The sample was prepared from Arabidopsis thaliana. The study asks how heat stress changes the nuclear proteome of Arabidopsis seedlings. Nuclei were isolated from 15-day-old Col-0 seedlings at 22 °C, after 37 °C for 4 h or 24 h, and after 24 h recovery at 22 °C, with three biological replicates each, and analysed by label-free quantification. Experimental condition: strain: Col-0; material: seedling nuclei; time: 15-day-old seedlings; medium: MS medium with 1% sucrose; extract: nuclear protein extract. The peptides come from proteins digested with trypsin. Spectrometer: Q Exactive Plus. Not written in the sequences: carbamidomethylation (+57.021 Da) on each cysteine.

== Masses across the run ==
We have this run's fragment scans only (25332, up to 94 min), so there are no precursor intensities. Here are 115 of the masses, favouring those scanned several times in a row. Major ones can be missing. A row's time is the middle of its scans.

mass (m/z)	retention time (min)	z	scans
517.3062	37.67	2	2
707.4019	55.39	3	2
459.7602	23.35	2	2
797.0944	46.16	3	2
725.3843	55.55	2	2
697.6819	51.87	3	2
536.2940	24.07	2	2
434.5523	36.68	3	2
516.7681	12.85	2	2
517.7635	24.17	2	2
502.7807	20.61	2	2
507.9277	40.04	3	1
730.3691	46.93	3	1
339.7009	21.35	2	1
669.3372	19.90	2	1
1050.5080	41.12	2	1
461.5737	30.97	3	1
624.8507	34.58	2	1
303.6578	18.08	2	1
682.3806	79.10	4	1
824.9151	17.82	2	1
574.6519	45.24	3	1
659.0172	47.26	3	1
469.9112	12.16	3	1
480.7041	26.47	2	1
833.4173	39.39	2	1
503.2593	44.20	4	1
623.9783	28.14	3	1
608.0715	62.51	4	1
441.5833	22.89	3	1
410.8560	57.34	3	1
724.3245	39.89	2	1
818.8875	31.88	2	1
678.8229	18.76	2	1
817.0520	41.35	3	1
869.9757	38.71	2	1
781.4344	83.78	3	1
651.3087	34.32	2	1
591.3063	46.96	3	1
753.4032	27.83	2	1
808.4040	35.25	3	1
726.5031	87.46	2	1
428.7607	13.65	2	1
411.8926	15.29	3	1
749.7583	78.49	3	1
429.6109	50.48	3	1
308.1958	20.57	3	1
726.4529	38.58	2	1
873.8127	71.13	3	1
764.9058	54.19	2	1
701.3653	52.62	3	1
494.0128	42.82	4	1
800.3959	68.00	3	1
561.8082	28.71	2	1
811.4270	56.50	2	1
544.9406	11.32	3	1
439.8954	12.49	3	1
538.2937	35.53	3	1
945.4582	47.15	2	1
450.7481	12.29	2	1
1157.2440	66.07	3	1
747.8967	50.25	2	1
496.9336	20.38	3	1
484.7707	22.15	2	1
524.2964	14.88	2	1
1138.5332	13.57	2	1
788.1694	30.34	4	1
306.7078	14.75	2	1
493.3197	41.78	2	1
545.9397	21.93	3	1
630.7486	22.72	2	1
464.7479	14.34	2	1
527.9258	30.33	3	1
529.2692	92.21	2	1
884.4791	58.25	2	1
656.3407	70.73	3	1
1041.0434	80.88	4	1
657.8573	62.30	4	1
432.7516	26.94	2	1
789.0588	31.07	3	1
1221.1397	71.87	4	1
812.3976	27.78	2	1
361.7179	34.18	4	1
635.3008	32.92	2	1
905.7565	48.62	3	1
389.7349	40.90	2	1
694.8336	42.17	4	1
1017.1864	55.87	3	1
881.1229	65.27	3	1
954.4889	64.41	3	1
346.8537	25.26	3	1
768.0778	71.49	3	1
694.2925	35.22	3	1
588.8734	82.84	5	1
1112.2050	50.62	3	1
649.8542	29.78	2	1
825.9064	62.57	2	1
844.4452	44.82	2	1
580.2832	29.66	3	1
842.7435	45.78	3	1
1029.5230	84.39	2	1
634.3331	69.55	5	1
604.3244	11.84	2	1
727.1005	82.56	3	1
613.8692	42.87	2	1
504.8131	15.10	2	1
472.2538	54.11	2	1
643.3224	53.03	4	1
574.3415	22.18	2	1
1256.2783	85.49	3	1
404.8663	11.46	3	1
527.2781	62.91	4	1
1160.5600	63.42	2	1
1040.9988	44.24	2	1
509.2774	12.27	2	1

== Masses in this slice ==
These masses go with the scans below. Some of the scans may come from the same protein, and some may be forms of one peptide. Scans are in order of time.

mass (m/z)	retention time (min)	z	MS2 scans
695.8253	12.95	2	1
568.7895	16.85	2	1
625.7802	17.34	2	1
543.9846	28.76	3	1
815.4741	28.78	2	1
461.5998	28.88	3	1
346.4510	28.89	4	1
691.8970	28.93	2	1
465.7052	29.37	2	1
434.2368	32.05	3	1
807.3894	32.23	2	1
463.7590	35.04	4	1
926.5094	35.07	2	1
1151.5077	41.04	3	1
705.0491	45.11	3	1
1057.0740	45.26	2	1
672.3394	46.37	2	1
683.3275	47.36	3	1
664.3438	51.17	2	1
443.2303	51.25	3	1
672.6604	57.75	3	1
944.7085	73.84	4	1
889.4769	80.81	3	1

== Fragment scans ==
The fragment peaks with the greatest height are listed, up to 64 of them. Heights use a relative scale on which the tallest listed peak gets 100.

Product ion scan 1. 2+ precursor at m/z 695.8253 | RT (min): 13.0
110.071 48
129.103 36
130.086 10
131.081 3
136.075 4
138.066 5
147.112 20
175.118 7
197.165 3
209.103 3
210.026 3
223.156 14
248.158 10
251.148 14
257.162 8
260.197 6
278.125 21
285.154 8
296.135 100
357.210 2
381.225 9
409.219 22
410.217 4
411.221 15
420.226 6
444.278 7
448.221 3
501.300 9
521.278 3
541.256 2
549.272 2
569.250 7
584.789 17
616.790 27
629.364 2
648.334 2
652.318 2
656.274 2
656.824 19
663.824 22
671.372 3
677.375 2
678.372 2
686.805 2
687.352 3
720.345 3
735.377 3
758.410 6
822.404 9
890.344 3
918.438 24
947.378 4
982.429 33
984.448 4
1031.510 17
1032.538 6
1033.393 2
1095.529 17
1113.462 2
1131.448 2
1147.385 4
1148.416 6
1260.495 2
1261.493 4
Top hit: SAHICSSM[Oxidation]GPSIK
Match confidence: 0.99
What each peak is:
  296.135 b3
  110.071 Imm-H
  129.103 y1-18
  982.429 y9
  616.790 y11^2+
  918.438 y9-64
  663.824 precursor-64^2+
  409.219 b4
  278.125 b3-18
  147.112 y1
  1095.529 y10
  584.789 y11-64^2+
  1031.510 y10-64
  251.148 internal HI
  223.156 internal HI-28
  130.086 y1-17
  822.404 y8
  501.300 y5
  381.225 a4
  569.250 b5
  444.278 y4
  260.197 y2
  947.378 b9
  131.081 a2
  735.377 y7
  209.103 internal AH
  890.344 b8
  671.372 y7-64
  656.274 b6
  1131.448 b11
  648.334 y6
  652.318 y12^2+
  1113.462 b11-18
  541.256 a5

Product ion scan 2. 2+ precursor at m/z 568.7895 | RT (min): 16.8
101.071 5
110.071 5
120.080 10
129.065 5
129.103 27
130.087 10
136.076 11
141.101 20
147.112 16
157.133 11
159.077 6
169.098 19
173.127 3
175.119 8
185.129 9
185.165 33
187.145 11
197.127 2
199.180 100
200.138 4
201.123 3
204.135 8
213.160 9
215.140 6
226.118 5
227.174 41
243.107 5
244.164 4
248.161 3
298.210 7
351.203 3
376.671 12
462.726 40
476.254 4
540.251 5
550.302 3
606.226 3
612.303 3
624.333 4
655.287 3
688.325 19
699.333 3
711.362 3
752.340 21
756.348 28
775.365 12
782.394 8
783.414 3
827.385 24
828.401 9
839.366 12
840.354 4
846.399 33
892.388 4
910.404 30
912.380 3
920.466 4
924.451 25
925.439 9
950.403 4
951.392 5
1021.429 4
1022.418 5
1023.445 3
Top hit: LIASPDM[Oxidation]M[Oxidation]VK
Match confidence: 0.99
What each peak is:
  199.180 a2
  227.174 b2
  910.404 y8
  129.103 y1-18
  752.340 y6
  147.112 y1
  376.671 y6^2+
  839.366 y7
  775.365 y7-64
  130.087 y1-17
  298.210 b3
  540.251 y4
  892.388 y8-18
  476.254 y4-64
  606.226 internal PDM[Oxidation]M[Oxidation]V
  655.287 y5

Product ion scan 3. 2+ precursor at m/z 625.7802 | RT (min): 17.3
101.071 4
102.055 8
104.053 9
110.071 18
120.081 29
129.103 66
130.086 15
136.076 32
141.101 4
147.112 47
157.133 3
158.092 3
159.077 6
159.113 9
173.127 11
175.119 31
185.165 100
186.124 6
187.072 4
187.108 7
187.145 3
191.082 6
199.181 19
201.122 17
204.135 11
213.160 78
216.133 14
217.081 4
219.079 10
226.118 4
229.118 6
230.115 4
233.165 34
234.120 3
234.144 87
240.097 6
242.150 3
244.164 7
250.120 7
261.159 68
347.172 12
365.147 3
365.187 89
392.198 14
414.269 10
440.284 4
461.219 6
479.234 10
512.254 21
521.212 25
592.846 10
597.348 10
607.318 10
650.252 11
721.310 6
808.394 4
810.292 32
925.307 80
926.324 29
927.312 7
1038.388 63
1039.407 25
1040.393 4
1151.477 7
Top hit: VLIDCEGCER
Match confidence: 0.99
What each peak is:
  185.165 a2
  925.307 y7
  213.160 b2
  1038.388 y8
  810.292 y6
  175.119 y1
  521.212 y4
  650.252 y5
  102.055 Imm-E
  1151.477 y9
  158.092 y1-17

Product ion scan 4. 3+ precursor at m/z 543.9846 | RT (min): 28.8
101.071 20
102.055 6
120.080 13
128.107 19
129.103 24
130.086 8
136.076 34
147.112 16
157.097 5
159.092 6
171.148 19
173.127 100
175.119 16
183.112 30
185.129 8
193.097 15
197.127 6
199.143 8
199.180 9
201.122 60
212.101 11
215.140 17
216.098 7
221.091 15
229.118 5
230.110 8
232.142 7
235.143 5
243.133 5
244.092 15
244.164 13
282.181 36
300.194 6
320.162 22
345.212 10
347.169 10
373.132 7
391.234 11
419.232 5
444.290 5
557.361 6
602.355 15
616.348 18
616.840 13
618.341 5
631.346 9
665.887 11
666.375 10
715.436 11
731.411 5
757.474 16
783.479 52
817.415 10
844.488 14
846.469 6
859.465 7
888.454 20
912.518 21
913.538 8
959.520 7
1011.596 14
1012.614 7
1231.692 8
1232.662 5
Top hit: VTVVGYVEPNKVVAR
Match confidence: 0.99
What each peak is:
  173.127 a2
  201.122 b2
  783.479 y7
  282.181 b3-18
  136.076 Imm-Y
  183.112 b2-18
  129.103 internal VG-28
  320.162 internal VGY
  912.518 y8
  171.148 internal VV-28
  616.348 y11^2+
  175.119 y1
  221.091 internal GY
  193.097 internal GY-28
  1011.596 y9
  665.887 y12^2+
  1231.692 y11
  199.143 internal VV
  300.194 b3
  102.055 Imm-E
  229.118 internal VE
  157.097 internal VG
  444.290 y4
  419.232 internal VVGY

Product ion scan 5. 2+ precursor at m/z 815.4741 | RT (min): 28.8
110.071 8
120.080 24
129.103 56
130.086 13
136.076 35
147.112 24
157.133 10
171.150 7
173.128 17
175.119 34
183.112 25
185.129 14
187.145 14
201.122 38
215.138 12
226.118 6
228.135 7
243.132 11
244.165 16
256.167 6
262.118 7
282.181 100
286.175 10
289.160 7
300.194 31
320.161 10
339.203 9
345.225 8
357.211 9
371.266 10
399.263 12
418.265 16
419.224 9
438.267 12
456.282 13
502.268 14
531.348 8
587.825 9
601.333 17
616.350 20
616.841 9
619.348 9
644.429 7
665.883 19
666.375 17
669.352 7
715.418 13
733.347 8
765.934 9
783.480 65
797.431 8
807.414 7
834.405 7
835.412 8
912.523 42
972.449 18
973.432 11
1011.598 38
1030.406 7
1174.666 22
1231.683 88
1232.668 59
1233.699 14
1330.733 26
Same neutral mass as scan 4, at another charge and at about the same time. Recurring here: that scan's b3, y1, y7, y8, y9, y11, y11^2+ and y12^2+.
Top hit: VTVVGYVEPNKVVAR
Match confidence: 0.99
What each peak is:
  282.181 b3-18
  1231.683 y11
  783.480 y7
  912.523 y8
  201.122 b2
  1011.598 y9
  136.076 Imm-Y
  175.119 y1
  300.194 b3
  1330.733 y12
  183.112 b2-18
  1174.666 y10
  616.350 y11^2+
  665.883 y12^2+
  173.128 a2
  601.333 b6-18
  715.418 y13^2+
  456.282 b5
  399.263 b4
  438.267 b5-18
  320.161 internal VGY
  371.266 a4
  765.934 y14^2+
  619.348 b6
  587.825 y10^2+
  345.225 y3
  256.167 internal VVG

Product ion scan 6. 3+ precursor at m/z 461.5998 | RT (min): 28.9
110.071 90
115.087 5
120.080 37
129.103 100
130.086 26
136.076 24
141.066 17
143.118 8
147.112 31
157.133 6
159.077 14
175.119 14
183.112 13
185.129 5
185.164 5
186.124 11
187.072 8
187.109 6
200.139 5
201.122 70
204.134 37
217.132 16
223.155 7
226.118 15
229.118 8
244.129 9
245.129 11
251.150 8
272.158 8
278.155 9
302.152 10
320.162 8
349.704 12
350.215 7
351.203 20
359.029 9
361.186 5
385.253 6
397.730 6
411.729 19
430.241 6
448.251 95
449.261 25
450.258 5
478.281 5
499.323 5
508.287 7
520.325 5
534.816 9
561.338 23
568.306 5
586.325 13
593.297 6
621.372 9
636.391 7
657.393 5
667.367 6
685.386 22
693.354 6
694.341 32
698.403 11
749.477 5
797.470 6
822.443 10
Top hit: ADKTGIVHIPFGK
Match confidence: 0.99
What each peak is:
  129.103 y1-18
  448.251 y4
  110.071 Imm-H
  120.080 Imm-F
  204.134 y2
  147.112 y1
  130.086 y1-17
  561.338 y5
  685.386 b7
  351.203 y3
  411.729 b8^2+
  217.132 internal PF-28
  159.077 a2
  586.325 b6
  349.704 y6^2+
  186.124 y2-18
  245.129 internal PF
  698.403 y6
  302.152 internal PFG
  822.443 b8
  534.816 y10^2+
  244.129 internal DK
  187.072 b2
  251.150 internal HI
  272.158 internal TGI
  223.155 internal HI-28
  508.287 b10-17^2+
  667.367 b7-18
  797.470 y7
  187.109 y2-17
  657.393 a7
  568.306 b6-18

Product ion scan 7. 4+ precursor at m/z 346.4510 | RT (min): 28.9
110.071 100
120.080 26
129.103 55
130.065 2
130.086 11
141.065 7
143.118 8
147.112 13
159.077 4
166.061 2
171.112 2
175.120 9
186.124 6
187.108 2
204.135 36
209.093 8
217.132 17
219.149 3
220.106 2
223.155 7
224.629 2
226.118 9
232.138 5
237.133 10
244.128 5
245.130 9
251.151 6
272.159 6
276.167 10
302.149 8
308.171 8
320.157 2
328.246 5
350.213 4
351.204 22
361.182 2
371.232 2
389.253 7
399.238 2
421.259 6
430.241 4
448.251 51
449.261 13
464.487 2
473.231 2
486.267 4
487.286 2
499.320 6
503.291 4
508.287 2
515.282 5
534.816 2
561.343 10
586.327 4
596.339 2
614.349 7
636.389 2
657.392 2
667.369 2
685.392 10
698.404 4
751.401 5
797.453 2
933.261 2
Same neutral mass as scan 6, in a different charge state and at about the same time. Shared peaks include that scan's y1, y2, y3, y4, y5, y6, y7 and y10^2+.
Top hit: ADKTGIVHIPFGK
Match confidence: 0.99
What each peak is:
  110.071 Imm-H
  129.103 y1-18
  448.251 y4
  204.135 y2
  120.080 Imm-F
  351.204 y3
  217.132 internal PF-28
  147.112 y1
  130.086 y1-17
  685.392 b7
  561.343 y5
  237.133 internal VH
  245.130 internal PF
  143.118 internal GI-28
  302.149 internal PFG
  223.155 internal HI-28
  251.151 internal HI
  186.124 y2-18
  272.159 internal TGI
  244.128 internal DK
  586.327 b6
  159.077 a2
  698.404 y6
  508.287 b10-17^2+
  667.369 b7-18
  187.108 y2-17
  224.629 y4^2+
  473.231 b5
  371.232 internal TGIV
  657.392 a7
  534.816 y10^2+
  399.238 y7^2+
  171.112 internal GI
  797.453 y7

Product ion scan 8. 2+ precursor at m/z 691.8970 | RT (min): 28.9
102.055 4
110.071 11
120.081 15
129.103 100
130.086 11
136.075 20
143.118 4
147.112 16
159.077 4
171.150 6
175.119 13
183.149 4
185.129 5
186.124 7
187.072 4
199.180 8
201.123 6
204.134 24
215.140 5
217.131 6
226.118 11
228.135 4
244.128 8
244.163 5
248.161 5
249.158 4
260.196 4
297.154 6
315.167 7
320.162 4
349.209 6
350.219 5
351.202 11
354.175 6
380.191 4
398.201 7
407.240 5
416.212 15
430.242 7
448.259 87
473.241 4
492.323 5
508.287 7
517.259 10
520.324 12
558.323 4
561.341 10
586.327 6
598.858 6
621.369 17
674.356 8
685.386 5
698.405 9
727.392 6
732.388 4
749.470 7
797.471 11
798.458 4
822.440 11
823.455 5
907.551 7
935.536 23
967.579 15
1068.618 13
The same neutral mass as scan 6, in a different charge state and at about the same time. Shared peaks include that scan's b8, y1, y2, y3, y4, y5, y6 and y7.
Top hit: ADKTGIVHIPFGK
Match confidence: 0.99
What each peak is:
  129.103 y1-18
  448.259 y4
  204.134 y2
  935.536 b9
  147.112 y1
  967.579 y9
  416.212 b4
  120.081 Imm-F
  1068.618 y10
  822.440 b8
  797.471 y7
  351.202 y3
  110.071 Imm-H
  130.086 y1-17
  561.341 y5
  698.405 y6
  244.128 internal DK
  315.167 b3
  508.287 b10-17^2+
  186.124 y2-18
  398.201 b4-18
  586.327 b6
  598.858 y11^2+
  297.154 b3-18
  407.240 internal GIVH
  685.386 b7
  350.219 internal IVH
  159.077 a2
  187.072 b2
  473.241 b5
  558.323 a6

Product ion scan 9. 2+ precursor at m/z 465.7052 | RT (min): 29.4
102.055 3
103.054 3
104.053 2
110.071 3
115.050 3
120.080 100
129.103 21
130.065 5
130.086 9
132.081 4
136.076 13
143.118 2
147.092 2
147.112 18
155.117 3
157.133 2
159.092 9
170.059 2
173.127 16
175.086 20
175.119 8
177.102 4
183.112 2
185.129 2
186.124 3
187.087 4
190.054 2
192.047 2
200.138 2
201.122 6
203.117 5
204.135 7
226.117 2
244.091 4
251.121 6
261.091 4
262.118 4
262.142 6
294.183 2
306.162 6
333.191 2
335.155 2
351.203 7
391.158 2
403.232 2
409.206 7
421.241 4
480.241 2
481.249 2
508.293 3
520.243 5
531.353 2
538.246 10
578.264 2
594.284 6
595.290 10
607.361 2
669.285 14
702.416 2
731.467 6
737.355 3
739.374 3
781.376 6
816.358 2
Top hit: GGFMEFDK
Match confidence: 0.99
What each peak is:
  120.080 Imm-F
  129.103 y1-18
  147.112 y1
  669.285 y5
  538.246 y4
  130.086 y1-17
  409.206 y3
  262.142 y2
  520.243 y4-18
  262.118 b3
  261.091 internal ME
  115.050 b2
  102.055 Imm-E
  104.053 Imm-M
  816.358 y6
  335.155 y5^2+

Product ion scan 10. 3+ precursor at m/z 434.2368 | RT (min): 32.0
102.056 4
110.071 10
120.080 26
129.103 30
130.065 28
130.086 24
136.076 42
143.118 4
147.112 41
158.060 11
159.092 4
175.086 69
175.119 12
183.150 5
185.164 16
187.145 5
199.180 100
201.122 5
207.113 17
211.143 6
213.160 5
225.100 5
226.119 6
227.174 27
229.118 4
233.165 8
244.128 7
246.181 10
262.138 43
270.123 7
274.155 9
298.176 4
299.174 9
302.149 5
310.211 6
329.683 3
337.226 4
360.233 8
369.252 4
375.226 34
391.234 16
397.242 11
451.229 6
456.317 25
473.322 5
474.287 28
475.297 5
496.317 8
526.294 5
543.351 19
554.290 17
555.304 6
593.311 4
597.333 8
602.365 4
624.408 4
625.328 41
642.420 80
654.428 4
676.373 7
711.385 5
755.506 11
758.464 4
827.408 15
Top hit: LLNANPNLEFR
Match confidence: 0.35
Also possible: SLVDFHNLLDK 0.10
The evidence is split between these peptides.
What each peak is (first sequence):
  199.180 a2
  227.174 b2
  120.080 Imm-F
  175.119 y1
  451.229 y3
  226.119 y3^2+
  526.294 b5
  102.056 Imm-E

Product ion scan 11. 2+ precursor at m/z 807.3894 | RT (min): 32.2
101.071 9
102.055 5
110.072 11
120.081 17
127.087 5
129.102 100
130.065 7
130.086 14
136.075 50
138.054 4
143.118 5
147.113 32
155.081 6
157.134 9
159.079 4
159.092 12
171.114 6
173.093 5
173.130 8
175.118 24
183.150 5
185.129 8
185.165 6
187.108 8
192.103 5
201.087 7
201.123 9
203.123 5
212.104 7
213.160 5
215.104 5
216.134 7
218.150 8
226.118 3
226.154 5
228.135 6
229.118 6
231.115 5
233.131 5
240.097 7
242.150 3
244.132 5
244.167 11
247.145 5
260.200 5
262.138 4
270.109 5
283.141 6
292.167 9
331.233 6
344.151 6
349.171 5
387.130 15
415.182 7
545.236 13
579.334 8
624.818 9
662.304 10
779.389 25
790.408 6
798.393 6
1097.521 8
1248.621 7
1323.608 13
Top hit: QQM[Oxidation]IDCYVQTLAK
Match confidence: 0.90
What each peak is:
  129.102 y1-18
  136.075 Imm-Y
  147.113 y1
  387.130 b3-17
  130.086 y1-17
  101.071 a1
  201.123 y2-17
  218.150 y2
  1097.521 y9
  240.097 b2-17
  331.233 y3
  798.393 precursor-18^2+

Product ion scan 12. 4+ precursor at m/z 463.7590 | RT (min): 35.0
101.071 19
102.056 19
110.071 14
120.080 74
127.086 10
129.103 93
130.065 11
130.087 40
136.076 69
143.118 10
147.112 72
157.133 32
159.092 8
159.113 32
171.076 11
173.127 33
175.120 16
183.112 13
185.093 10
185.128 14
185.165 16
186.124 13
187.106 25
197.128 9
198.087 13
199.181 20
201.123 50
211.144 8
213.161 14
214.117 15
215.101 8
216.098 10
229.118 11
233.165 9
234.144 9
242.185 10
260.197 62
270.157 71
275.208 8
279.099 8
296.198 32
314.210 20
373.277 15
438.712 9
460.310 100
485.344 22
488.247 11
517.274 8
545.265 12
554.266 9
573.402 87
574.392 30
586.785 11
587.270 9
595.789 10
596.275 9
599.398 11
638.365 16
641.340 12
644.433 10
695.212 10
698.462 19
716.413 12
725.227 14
Top hit: ETKKEYDVNTAISLLK
Match confidence: 0.90
What each peak is:
  460.310 y4
  129.103 y1-18
  573.402 y5
  147.112 y1
  136.076 Imm-Y
  260.197 y2
  130.087 y1-17
  314.210 y6-17^2+
  102.056 a1
  373.277 y3
  545.265 b9-18^2+
  488.247 b8-18^2+
  242.185 y2-18
  595.789 b10-18^2+
  644.433 y6
  438.712 b7-18^2+
  596.275 b10-17^2+
  554.266 b9^2+

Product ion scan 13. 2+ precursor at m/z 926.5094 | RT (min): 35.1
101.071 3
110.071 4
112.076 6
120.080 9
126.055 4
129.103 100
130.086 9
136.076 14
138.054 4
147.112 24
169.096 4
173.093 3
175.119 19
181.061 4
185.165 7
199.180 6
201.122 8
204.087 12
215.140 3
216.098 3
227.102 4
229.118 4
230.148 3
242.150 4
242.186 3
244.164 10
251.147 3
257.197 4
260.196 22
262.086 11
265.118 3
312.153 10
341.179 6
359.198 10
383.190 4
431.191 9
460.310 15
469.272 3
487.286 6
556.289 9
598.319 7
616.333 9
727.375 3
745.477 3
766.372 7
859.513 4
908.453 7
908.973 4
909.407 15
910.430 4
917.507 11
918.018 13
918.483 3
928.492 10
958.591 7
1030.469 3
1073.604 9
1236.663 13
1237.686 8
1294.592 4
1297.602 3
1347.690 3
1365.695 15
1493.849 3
Same neutral mass as scan 12, at another charge and at about the same time. Recurring here: scan 12's y1, y2 and y4.
Top hit: ETKKEYDVNTAISLLK
Match confidence: 0.99
What each peak is:
  129.103 y1-18
  147.112 y1
  260.196 y2
  460.310 y4
  136.076 Imm-Y
  1236.663 y11
  917.507 precursor-18^2+
  359.198 b3
  130.086 y1-17
  1073.604 y10
  616.333 b5
  958.591 y9
  598.319 b5-18
  487.286 b4
  341.179 b3-18
  859.513 y8
  242.186 y2-18
  1347.690 y12-18
  1493.849 y13
  469.272 b4-18
  745.477 y7

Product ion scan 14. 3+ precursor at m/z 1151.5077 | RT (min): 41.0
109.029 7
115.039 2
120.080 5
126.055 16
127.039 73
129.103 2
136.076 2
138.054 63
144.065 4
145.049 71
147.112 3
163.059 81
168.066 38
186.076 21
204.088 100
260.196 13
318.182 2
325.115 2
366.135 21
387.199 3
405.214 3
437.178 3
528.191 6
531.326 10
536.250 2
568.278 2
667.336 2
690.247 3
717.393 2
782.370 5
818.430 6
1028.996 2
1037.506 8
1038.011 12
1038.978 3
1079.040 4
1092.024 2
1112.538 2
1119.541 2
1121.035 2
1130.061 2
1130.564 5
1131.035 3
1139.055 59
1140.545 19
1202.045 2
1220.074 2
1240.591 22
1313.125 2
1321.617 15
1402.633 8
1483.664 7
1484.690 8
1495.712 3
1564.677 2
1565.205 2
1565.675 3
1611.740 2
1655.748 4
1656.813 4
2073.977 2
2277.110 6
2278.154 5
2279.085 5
Top hit: FGLSYVDFNN[Glycan:HexNAc2Hex6]VTADRDLK
Match confidence: 0.90
What each peak is:
  204.088 oxonium HexNAc
  138.054 oxonium HexNAc fragment
  1139.055 Y1^2+
  168.066 oxonium HexNAc-2H2O
  1240.591 Y2^2+
  366.135 oxonium HexHexNAc
  186.076 oxonium HexNAc-H2O
  1321.617 Y3^2+
  260.196 y2
  1038.011 Y0^2+ 13C
  531.326 y4
  1037.506 Y0^2+
  1402.633 Y4^2+
  1483.664 Y5^2+
  2277.110 Y1
  818.430 y7
  528.191 oxonium Hex2HexNAc
  782.370 b7
  120.080 Imm-F
  144.065 oxonium HexNAc fragment
  405.214 b4
  387.199 b4-18
  147.112 y1
  717.393 y6
  568.278 b5
  318.182 b3
  129.103 y1-18
  667.336 b6
  136.076 Imm-Y

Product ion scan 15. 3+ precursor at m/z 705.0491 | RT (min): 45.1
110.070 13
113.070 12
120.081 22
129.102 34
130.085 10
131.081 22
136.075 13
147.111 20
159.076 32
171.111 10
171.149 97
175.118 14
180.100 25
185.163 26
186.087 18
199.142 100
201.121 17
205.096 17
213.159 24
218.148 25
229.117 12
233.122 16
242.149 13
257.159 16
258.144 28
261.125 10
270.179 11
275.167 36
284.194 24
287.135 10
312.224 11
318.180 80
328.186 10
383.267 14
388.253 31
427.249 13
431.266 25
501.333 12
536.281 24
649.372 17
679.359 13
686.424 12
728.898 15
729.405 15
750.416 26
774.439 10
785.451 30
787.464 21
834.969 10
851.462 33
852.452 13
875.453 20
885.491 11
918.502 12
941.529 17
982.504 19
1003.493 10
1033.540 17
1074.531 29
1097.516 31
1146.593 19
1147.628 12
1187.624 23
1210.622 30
Top hit: GTGQTVIVAVLAQGEKVDEAK
Match confidence: 0.90
What each peak is:
  129.102 y1-18
  159.076 b2
  785.451 y15^2+
  1074.531 y10
  218.148 y2
  284.194 internal IVA
  1187.624 y11
  131.081 a2
  875.453 y8
  147.111 y1
  201.121 y2-17
  729.405 y14^2+ 13C
  728.898 y14^2+
  679.359 y13^2+
  312.224 internal VIV
  885.491 y17^2+
  270.179 internal VAV
  1003.493 y9
  130.085 y1-17
  834.969 y16^2+

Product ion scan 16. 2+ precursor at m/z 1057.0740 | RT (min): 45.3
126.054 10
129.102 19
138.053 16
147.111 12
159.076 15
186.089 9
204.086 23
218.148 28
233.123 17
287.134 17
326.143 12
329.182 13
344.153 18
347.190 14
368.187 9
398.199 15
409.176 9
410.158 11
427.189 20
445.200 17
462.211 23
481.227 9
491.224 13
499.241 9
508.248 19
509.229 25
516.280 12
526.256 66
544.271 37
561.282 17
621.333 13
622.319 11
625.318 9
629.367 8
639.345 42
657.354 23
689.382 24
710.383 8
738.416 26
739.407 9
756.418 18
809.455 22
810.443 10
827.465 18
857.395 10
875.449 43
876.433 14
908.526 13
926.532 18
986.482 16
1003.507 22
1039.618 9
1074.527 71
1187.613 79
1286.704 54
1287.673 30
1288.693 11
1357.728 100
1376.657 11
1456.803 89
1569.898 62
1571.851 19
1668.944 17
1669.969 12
The same neutral mass as scan 15, at another charge and at about the same time. Recurring here: scan 15's b2, y1, y2, y8, y9, y10 and y11.
Top hit: GTGQTVIVAVLAQGEKVDEAK
Match confidence: 0.99
What each peak is:
  1357.728 y13
  1456.803 y14
  1187.613 y11
  1074.527 y10
  526.256 b6-18
  1569.898 y15
  1286.704 y12
  875.449 y8
  639.345 b7-18
  544.271 b6
  218.148 y2
  738.416 b8-18
  689.382 y6
  462.211 y4
  657.354 b7
  809.455 b9-18
  1003.507 y9
  427.189 b5-18
  129.102 y1-18
  344.153 b4
  926.532 b10
  827.465 b9
  756.418 b8
  287.134 internal TGQ
  445.200 b5
  1668.944 y16
  561.282 y5
  986.482 y9-17
  159.076 b2
  347.190 y3
  329.182 y3-18
  908.526 b10-18
  147.111 y1
  326.143 b4-18
  810.443 b9-17
  1039.618 b11
  739.407 b8-17

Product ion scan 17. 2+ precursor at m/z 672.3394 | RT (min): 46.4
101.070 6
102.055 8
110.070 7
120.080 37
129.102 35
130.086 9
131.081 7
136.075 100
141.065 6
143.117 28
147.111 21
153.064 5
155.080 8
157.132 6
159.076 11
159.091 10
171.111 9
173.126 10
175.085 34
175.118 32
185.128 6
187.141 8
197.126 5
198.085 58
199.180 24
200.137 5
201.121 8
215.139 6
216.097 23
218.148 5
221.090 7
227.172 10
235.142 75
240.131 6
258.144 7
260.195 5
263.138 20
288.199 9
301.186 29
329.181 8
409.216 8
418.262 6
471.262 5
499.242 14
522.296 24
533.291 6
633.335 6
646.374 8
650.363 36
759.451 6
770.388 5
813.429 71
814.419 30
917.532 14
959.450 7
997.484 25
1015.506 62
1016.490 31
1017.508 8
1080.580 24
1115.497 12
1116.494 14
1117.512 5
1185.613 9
Top hit: ASGLW[Oxidation]YQSFLR
Match confidence: 0.90
What each peak is:
  136.075 Imm-Y
  813.429 y6
  1015.506 y7
  198.085 b3-18
  120.080 Imm-F
  650.363 y5
  175.118 y1
  301.186 a4
  143.117 internal GL-28
  997.484 y7-18
  522.296 y4
  216.097 b3
  499.242 y7-18^2+
  159.076 b2
  159.091 Imm-W
  1185.613 y9
  288.199 y2
  171.111 internal GL
  329.181 b4
  258.144 internal SGL
  131.081 a2
  141.065 b2-18
  240.131 internal SGL-18
  101.070 Imm-Q
  633.335 y5-17

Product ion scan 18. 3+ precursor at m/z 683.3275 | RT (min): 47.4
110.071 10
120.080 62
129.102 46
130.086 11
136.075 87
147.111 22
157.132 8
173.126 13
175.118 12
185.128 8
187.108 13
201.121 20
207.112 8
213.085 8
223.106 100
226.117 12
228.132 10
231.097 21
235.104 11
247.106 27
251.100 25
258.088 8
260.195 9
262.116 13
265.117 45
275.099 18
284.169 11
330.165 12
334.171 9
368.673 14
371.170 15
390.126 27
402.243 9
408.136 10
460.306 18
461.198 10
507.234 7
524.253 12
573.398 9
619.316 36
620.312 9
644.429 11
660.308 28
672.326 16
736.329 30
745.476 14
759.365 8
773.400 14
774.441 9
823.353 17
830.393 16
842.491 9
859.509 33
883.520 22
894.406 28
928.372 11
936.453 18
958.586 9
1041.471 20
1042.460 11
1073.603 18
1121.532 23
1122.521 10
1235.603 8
Top hit: GGFM[Oxidation]EFDKLIASPDM[Oxidation]MVK
Match confidence: 0.20
Also possible: GGFM[Oxidation]EFDKLIASPDMM[Oxidation]VK 0.20
The peaks do not settle the modification site.
What each peak is (first sequence):
  120.080 Imm-F
  129.102 y1-18
  736.329 y6
  894.406 y8
  147.111 y1
  1041.471 b9
  823.353 y7
  368.673 y6^2+
  262.116 b3
  524.253 y4
  130.086 y1-17
  928.372 b8
  759.365 y7-64
  507.234 y4-17

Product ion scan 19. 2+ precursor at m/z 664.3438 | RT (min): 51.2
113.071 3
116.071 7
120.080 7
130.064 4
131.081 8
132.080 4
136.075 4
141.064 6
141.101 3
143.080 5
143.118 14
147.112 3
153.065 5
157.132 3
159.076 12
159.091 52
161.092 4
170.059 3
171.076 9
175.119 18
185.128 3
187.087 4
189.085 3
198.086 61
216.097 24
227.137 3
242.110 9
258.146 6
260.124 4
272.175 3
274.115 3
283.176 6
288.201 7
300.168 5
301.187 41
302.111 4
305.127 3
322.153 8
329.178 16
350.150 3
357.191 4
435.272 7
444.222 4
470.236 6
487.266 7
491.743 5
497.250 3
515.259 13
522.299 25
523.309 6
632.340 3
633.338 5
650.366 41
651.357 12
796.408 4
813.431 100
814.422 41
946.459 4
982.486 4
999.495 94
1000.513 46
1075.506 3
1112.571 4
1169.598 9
Relative to scan 17, this peptide measures about 15.99 Da lighter. Recurring here: that scan's b2, b3, b4, y1, y2, y4, y5 and y6. Moved by the same mass: that scan's y7 to 999.495, y9 to 1169.598.
Top hit: ASGLWYQSFLR
Match confidence: 0.99
What each peak is:
  813.431 y6
  999.495 y7
  198.086 b3-18
  159.091 Imm-W
  650.366 y5
  301.187 a4
  522.299 y4
  216.097 b3
  175.119 y1
  329.178 b4
  515.259 b5
  159.076 b2
  1169.598 y9
  322.153 internal WY-28
  131.081 a2
  487.266 a5
  288.201 y2
  120.080 Imm-F
  435.272 y3
  141.064 b2-18
  258.146 internal SGL
  633.338 y5-17
  491.743 y7-17^2+
  300.168 internal LW
  982.486 y7-17
  1112.571 y8
  357.191 internal GLW
  796.408 y6-17
  136.075 Imm-Y
  444.222 internal SGLW
  350.150 internal WY
  632.340 y5-18
  497.250 b5-18
  272.175 internal LW-28

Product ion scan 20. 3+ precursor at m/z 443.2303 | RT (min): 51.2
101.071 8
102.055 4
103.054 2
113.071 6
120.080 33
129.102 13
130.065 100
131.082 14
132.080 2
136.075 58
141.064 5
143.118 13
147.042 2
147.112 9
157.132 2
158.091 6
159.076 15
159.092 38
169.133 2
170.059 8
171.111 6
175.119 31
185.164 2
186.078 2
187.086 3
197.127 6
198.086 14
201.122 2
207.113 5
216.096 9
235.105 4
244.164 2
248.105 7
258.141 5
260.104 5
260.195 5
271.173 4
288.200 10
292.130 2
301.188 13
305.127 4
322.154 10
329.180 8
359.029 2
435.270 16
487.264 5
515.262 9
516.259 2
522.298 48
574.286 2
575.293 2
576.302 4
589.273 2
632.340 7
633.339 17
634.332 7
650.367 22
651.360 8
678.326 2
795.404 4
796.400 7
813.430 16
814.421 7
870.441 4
The same neutral mass as scan 19, at another charge and at about the same time. Recurring here: scan 19's b4, b5, y1, y2, y3, y4, y5 and y6.
Top hit: ASGLWYQSFLR
Match confidence: 0.99
What each peak is:
  136.075 Imm-Y
  522.298 y4
  159.092 Imm-W
  120.080 Imm-F
  175.119 y1
  650.367 y5
  633.339 y5-17
  813.430 y6
  435.270 y3
  159.076 b2
  131.082 a2
  198.086 b3-18
  301.188 a4
  143.118 internal GL-28
  288.200 y2
  515.262 b5
  216.096 b3
  101.071 Imm-Q
  329.180 b4
  796.400 y6-17
  632.340 y5-18
  158.091 y1-17
  171.111 internal GL
  487.264 a5
  141.064 b2-18
  576.302 y9-18^2+
  271.173 y2-17
  795.404 y6-18
  678.326 b6
  292.130 internal YQ

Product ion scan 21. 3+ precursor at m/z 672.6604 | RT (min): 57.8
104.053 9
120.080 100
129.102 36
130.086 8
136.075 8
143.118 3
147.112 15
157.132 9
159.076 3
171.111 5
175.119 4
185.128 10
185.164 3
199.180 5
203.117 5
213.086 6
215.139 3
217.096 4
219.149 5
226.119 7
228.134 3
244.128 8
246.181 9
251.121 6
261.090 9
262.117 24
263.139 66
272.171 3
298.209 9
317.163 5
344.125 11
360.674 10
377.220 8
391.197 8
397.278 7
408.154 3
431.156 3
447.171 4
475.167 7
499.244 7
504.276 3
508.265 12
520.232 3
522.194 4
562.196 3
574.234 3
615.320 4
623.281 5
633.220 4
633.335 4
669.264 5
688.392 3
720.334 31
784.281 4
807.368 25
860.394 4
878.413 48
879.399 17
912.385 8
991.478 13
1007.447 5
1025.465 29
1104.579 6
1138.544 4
Top hit: GGFMEFDKLIASPDMMVK
Match confidence: 0.99
What each peak is:
  120.080 Imm-F
  878.413 y8
  129.102 y1-18
  720.334 y6
  1025.465 b9
  807.368 y7
  262.117 b3
  147.112 y1
  991.478 y9
  508.265 y4
  344.125 internal PDM
  360.674 y6^2+
  185.128 internal IA
  157.132 internal IA-28
  104.053 Imm-M
  298.209 internal LIA
  261.090 internal ME
  246.181 y2
  391.197 internal FDK
  130.086 y1-17
  912.385 b8
  377.220 y3
  244.128 internal DK
  475.167 internal PDMM
  1104.579 y10
  213.086 internal PD
  1007.447 b9-18
  623.281 y5
  669.264 b6
  1138.544 b10
  784.281 b7
  860.394 y8-18
  522.194 b5
  504.276 internal FDKL
  574.234 internal PDMMV
  408.154 internal FME
  159.076 internal AS
  431.156 internal SPDM

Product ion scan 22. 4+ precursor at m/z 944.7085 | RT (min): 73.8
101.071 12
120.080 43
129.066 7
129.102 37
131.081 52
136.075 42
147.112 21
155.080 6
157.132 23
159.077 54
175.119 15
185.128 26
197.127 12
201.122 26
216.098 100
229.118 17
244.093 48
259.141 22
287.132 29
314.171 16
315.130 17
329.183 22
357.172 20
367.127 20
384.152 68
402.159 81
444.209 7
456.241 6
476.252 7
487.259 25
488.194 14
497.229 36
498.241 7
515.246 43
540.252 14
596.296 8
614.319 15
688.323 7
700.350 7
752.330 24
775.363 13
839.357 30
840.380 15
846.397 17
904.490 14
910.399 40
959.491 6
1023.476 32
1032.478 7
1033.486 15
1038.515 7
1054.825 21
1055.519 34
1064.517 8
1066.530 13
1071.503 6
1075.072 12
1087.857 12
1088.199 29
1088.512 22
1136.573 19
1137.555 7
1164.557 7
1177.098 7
Top hit: SAGADIVGSDDLIEQIKGGFM[Oxidation]EFDKLIASPDMM[Dioxidation]VK
Match confidence: 0.20
Also possible: SAGADIVGSDDLIEQIKGGFM[Oxidation]EFDKLIASPDM[Dioxidation]MVK 0.15
The peaks do not settle the modification site.
What each peak is (first sequence):
  216.098 b3
  402.159 b5
  384.152 b5-18
  159.077 b2
  131.081 a2
  244.093 internal GAD
  120.080 Imm-F
  515.246 b6
  910.399 y8
  129.102 y1-18
  497.229 b6-18
  1023.476 y9
  839.357 y7
  1088.199 y29^3+ 13C
  287.132 b4
  185.128 internal IA
  201.122 internal DI-28
  752.330 y6
  157.132 internal IA-28
  259.141 a4
  1054.825 y28^3+
  147.112 y1
  1136.573 y10
  315.130 internal AGAD
  229.118 internal DI
  614.319 b7
  540.252 y4
  101.071 Imm-Q
  1087.857 y29^3+
  596.296 b7-18
  129.066 internal AG
  1032.478 y18^2+

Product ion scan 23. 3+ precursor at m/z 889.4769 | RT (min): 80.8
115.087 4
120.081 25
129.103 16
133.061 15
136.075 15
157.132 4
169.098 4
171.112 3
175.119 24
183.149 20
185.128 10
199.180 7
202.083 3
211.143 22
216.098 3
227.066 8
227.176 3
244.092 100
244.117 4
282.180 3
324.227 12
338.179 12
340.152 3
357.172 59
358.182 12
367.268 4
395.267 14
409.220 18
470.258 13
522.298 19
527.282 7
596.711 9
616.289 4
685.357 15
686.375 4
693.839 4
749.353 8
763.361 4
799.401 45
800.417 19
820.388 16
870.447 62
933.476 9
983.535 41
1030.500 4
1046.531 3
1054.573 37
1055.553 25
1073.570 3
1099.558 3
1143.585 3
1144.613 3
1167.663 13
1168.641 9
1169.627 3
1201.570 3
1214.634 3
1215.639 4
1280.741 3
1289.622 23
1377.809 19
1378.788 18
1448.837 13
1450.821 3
Top hit: DQLLGFDSDKVAPLLALANYIAYR
Match confidence: 0.99
What each peak is:
  244.092 b2
  870.447 y7
  357.172 b3
  799.401 y6
  983.535 y8
  1054.573 y9
  120.081 Imm-F
  175.119 y1
  1289.622 b12
  211.143 internal PL
  183.149 internal PL-28
  522.298 y4
  1377.809 y12
  409.220 y3
  685.357 y5
  136.075 Imm-Y
  395.267 internal APLL
  470.258 b4
  1167.663 y10
  1448.837 y13
  324.227 internal PLL
  338.179 y2
  185.128 internal LA
  227.066 b2-17
  527.282 b5
  199.180 internal LL-28
  169.098 internal AP
  157.132 internal LA-28
  693.839 b13^2+
  1280.741 y11
  227.176 internal LL
  216.098 a2
  282.180 internal APL
  1201.570 b11-17
  171.112 internal LG
  340.152 b3-17

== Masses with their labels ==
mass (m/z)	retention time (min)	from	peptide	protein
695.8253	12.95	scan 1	SAHICSSM[Oxidation]GPSIK	RPL1
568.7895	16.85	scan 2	LIASPDM[Oxidation]M[Oxidation]VK	RPL1
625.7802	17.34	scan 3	VLIDCEGCER	HIPP25
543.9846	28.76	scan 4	VTVVGYVEPNKVVAR	HIPP25
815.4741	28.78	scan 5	VTVVGYVEPNKVVAR	HIPP25
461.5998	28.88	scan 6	ADKTGIVHIPFGK	RPL1
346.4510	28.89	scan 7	ADKTGIVHIPFGK	RPL1
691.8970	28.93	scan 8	ADKTGIVHIPFGK	RPL1
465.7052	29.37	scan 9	GGFMEFDK	RPL1
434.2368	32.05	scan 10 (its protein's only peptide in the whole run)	LLNANPNLEFR (only a guess)	UBN2, if the peptide is right (rests on one peptide)
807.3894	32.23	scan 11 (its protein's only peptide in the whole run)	QQM[Oxidation]IDCYVQTLAK	MORF5 (or a close relative) (rests on one peptide)
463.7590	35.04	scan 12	ETKKEYDVNTAISLLK	RPL1
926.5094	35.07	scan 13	ETKKEYDVNTAISLLK	RPL1
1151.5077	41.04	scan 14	FGLSYVDFNN[Glycan:HexNAc2Hex6]VTADRDLK	TGG2
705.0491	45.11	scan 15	GTGQTVIVAVLAQGEKVDEAK	RPL1
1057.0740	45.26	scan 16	GTGQTVIVAVLAQGEKVDEAK	RPL1
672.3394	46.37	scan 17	ASGLW[Oxidation]YQSFLR	TGG2
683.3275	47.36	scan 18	GGFM[Oxidation]EFDKLIASPDM[Oxidation]MVK (only a guess)	RPL1, if the peptide is right
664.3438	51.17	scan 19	ASGLWYQSFLR	TGG2
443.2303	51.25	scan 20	ASGLWYQSFLR	TGG2
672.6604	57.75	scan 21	GGFMEFDKLIASPDMMVK	RPL1
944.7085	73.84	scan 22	SAGADIVGSDDLIEQIKGGFM[Oxidation]EFDKLIASPDMM[Dioxidation]VK (only a guess)	RPL1, if the peptide is right
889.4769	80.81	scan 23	DQLLGFDSDKVAPLLALANYIAYR	GGPPS1

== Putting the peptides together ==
- Scans 1, 2, 6, 7, 8, 9, 12, 13, 15, 16 and 21: 7 peptides of Large ribosomal subunit protein uL1c (RPL1, Q9LY66). These scans cover residues 124-139, 176-196, 214-231, 273-285 and 319-331 of its 346 residues. Scans 18 and 22 may belong here too.
- Scans 3, 4 and 5: 2 peptides of Heavy metal-associated isoprenylated plant protein 25 (HIPP25, O49613). These scans cover residues 31-40 and 64-78 of its 153 residues.
- Scans 14, 17, 19 and 20: 2 peptides of Myrosinase 2 (TGG2, Q9C5C2). These scans cover residues 495-523 of its 547 residues.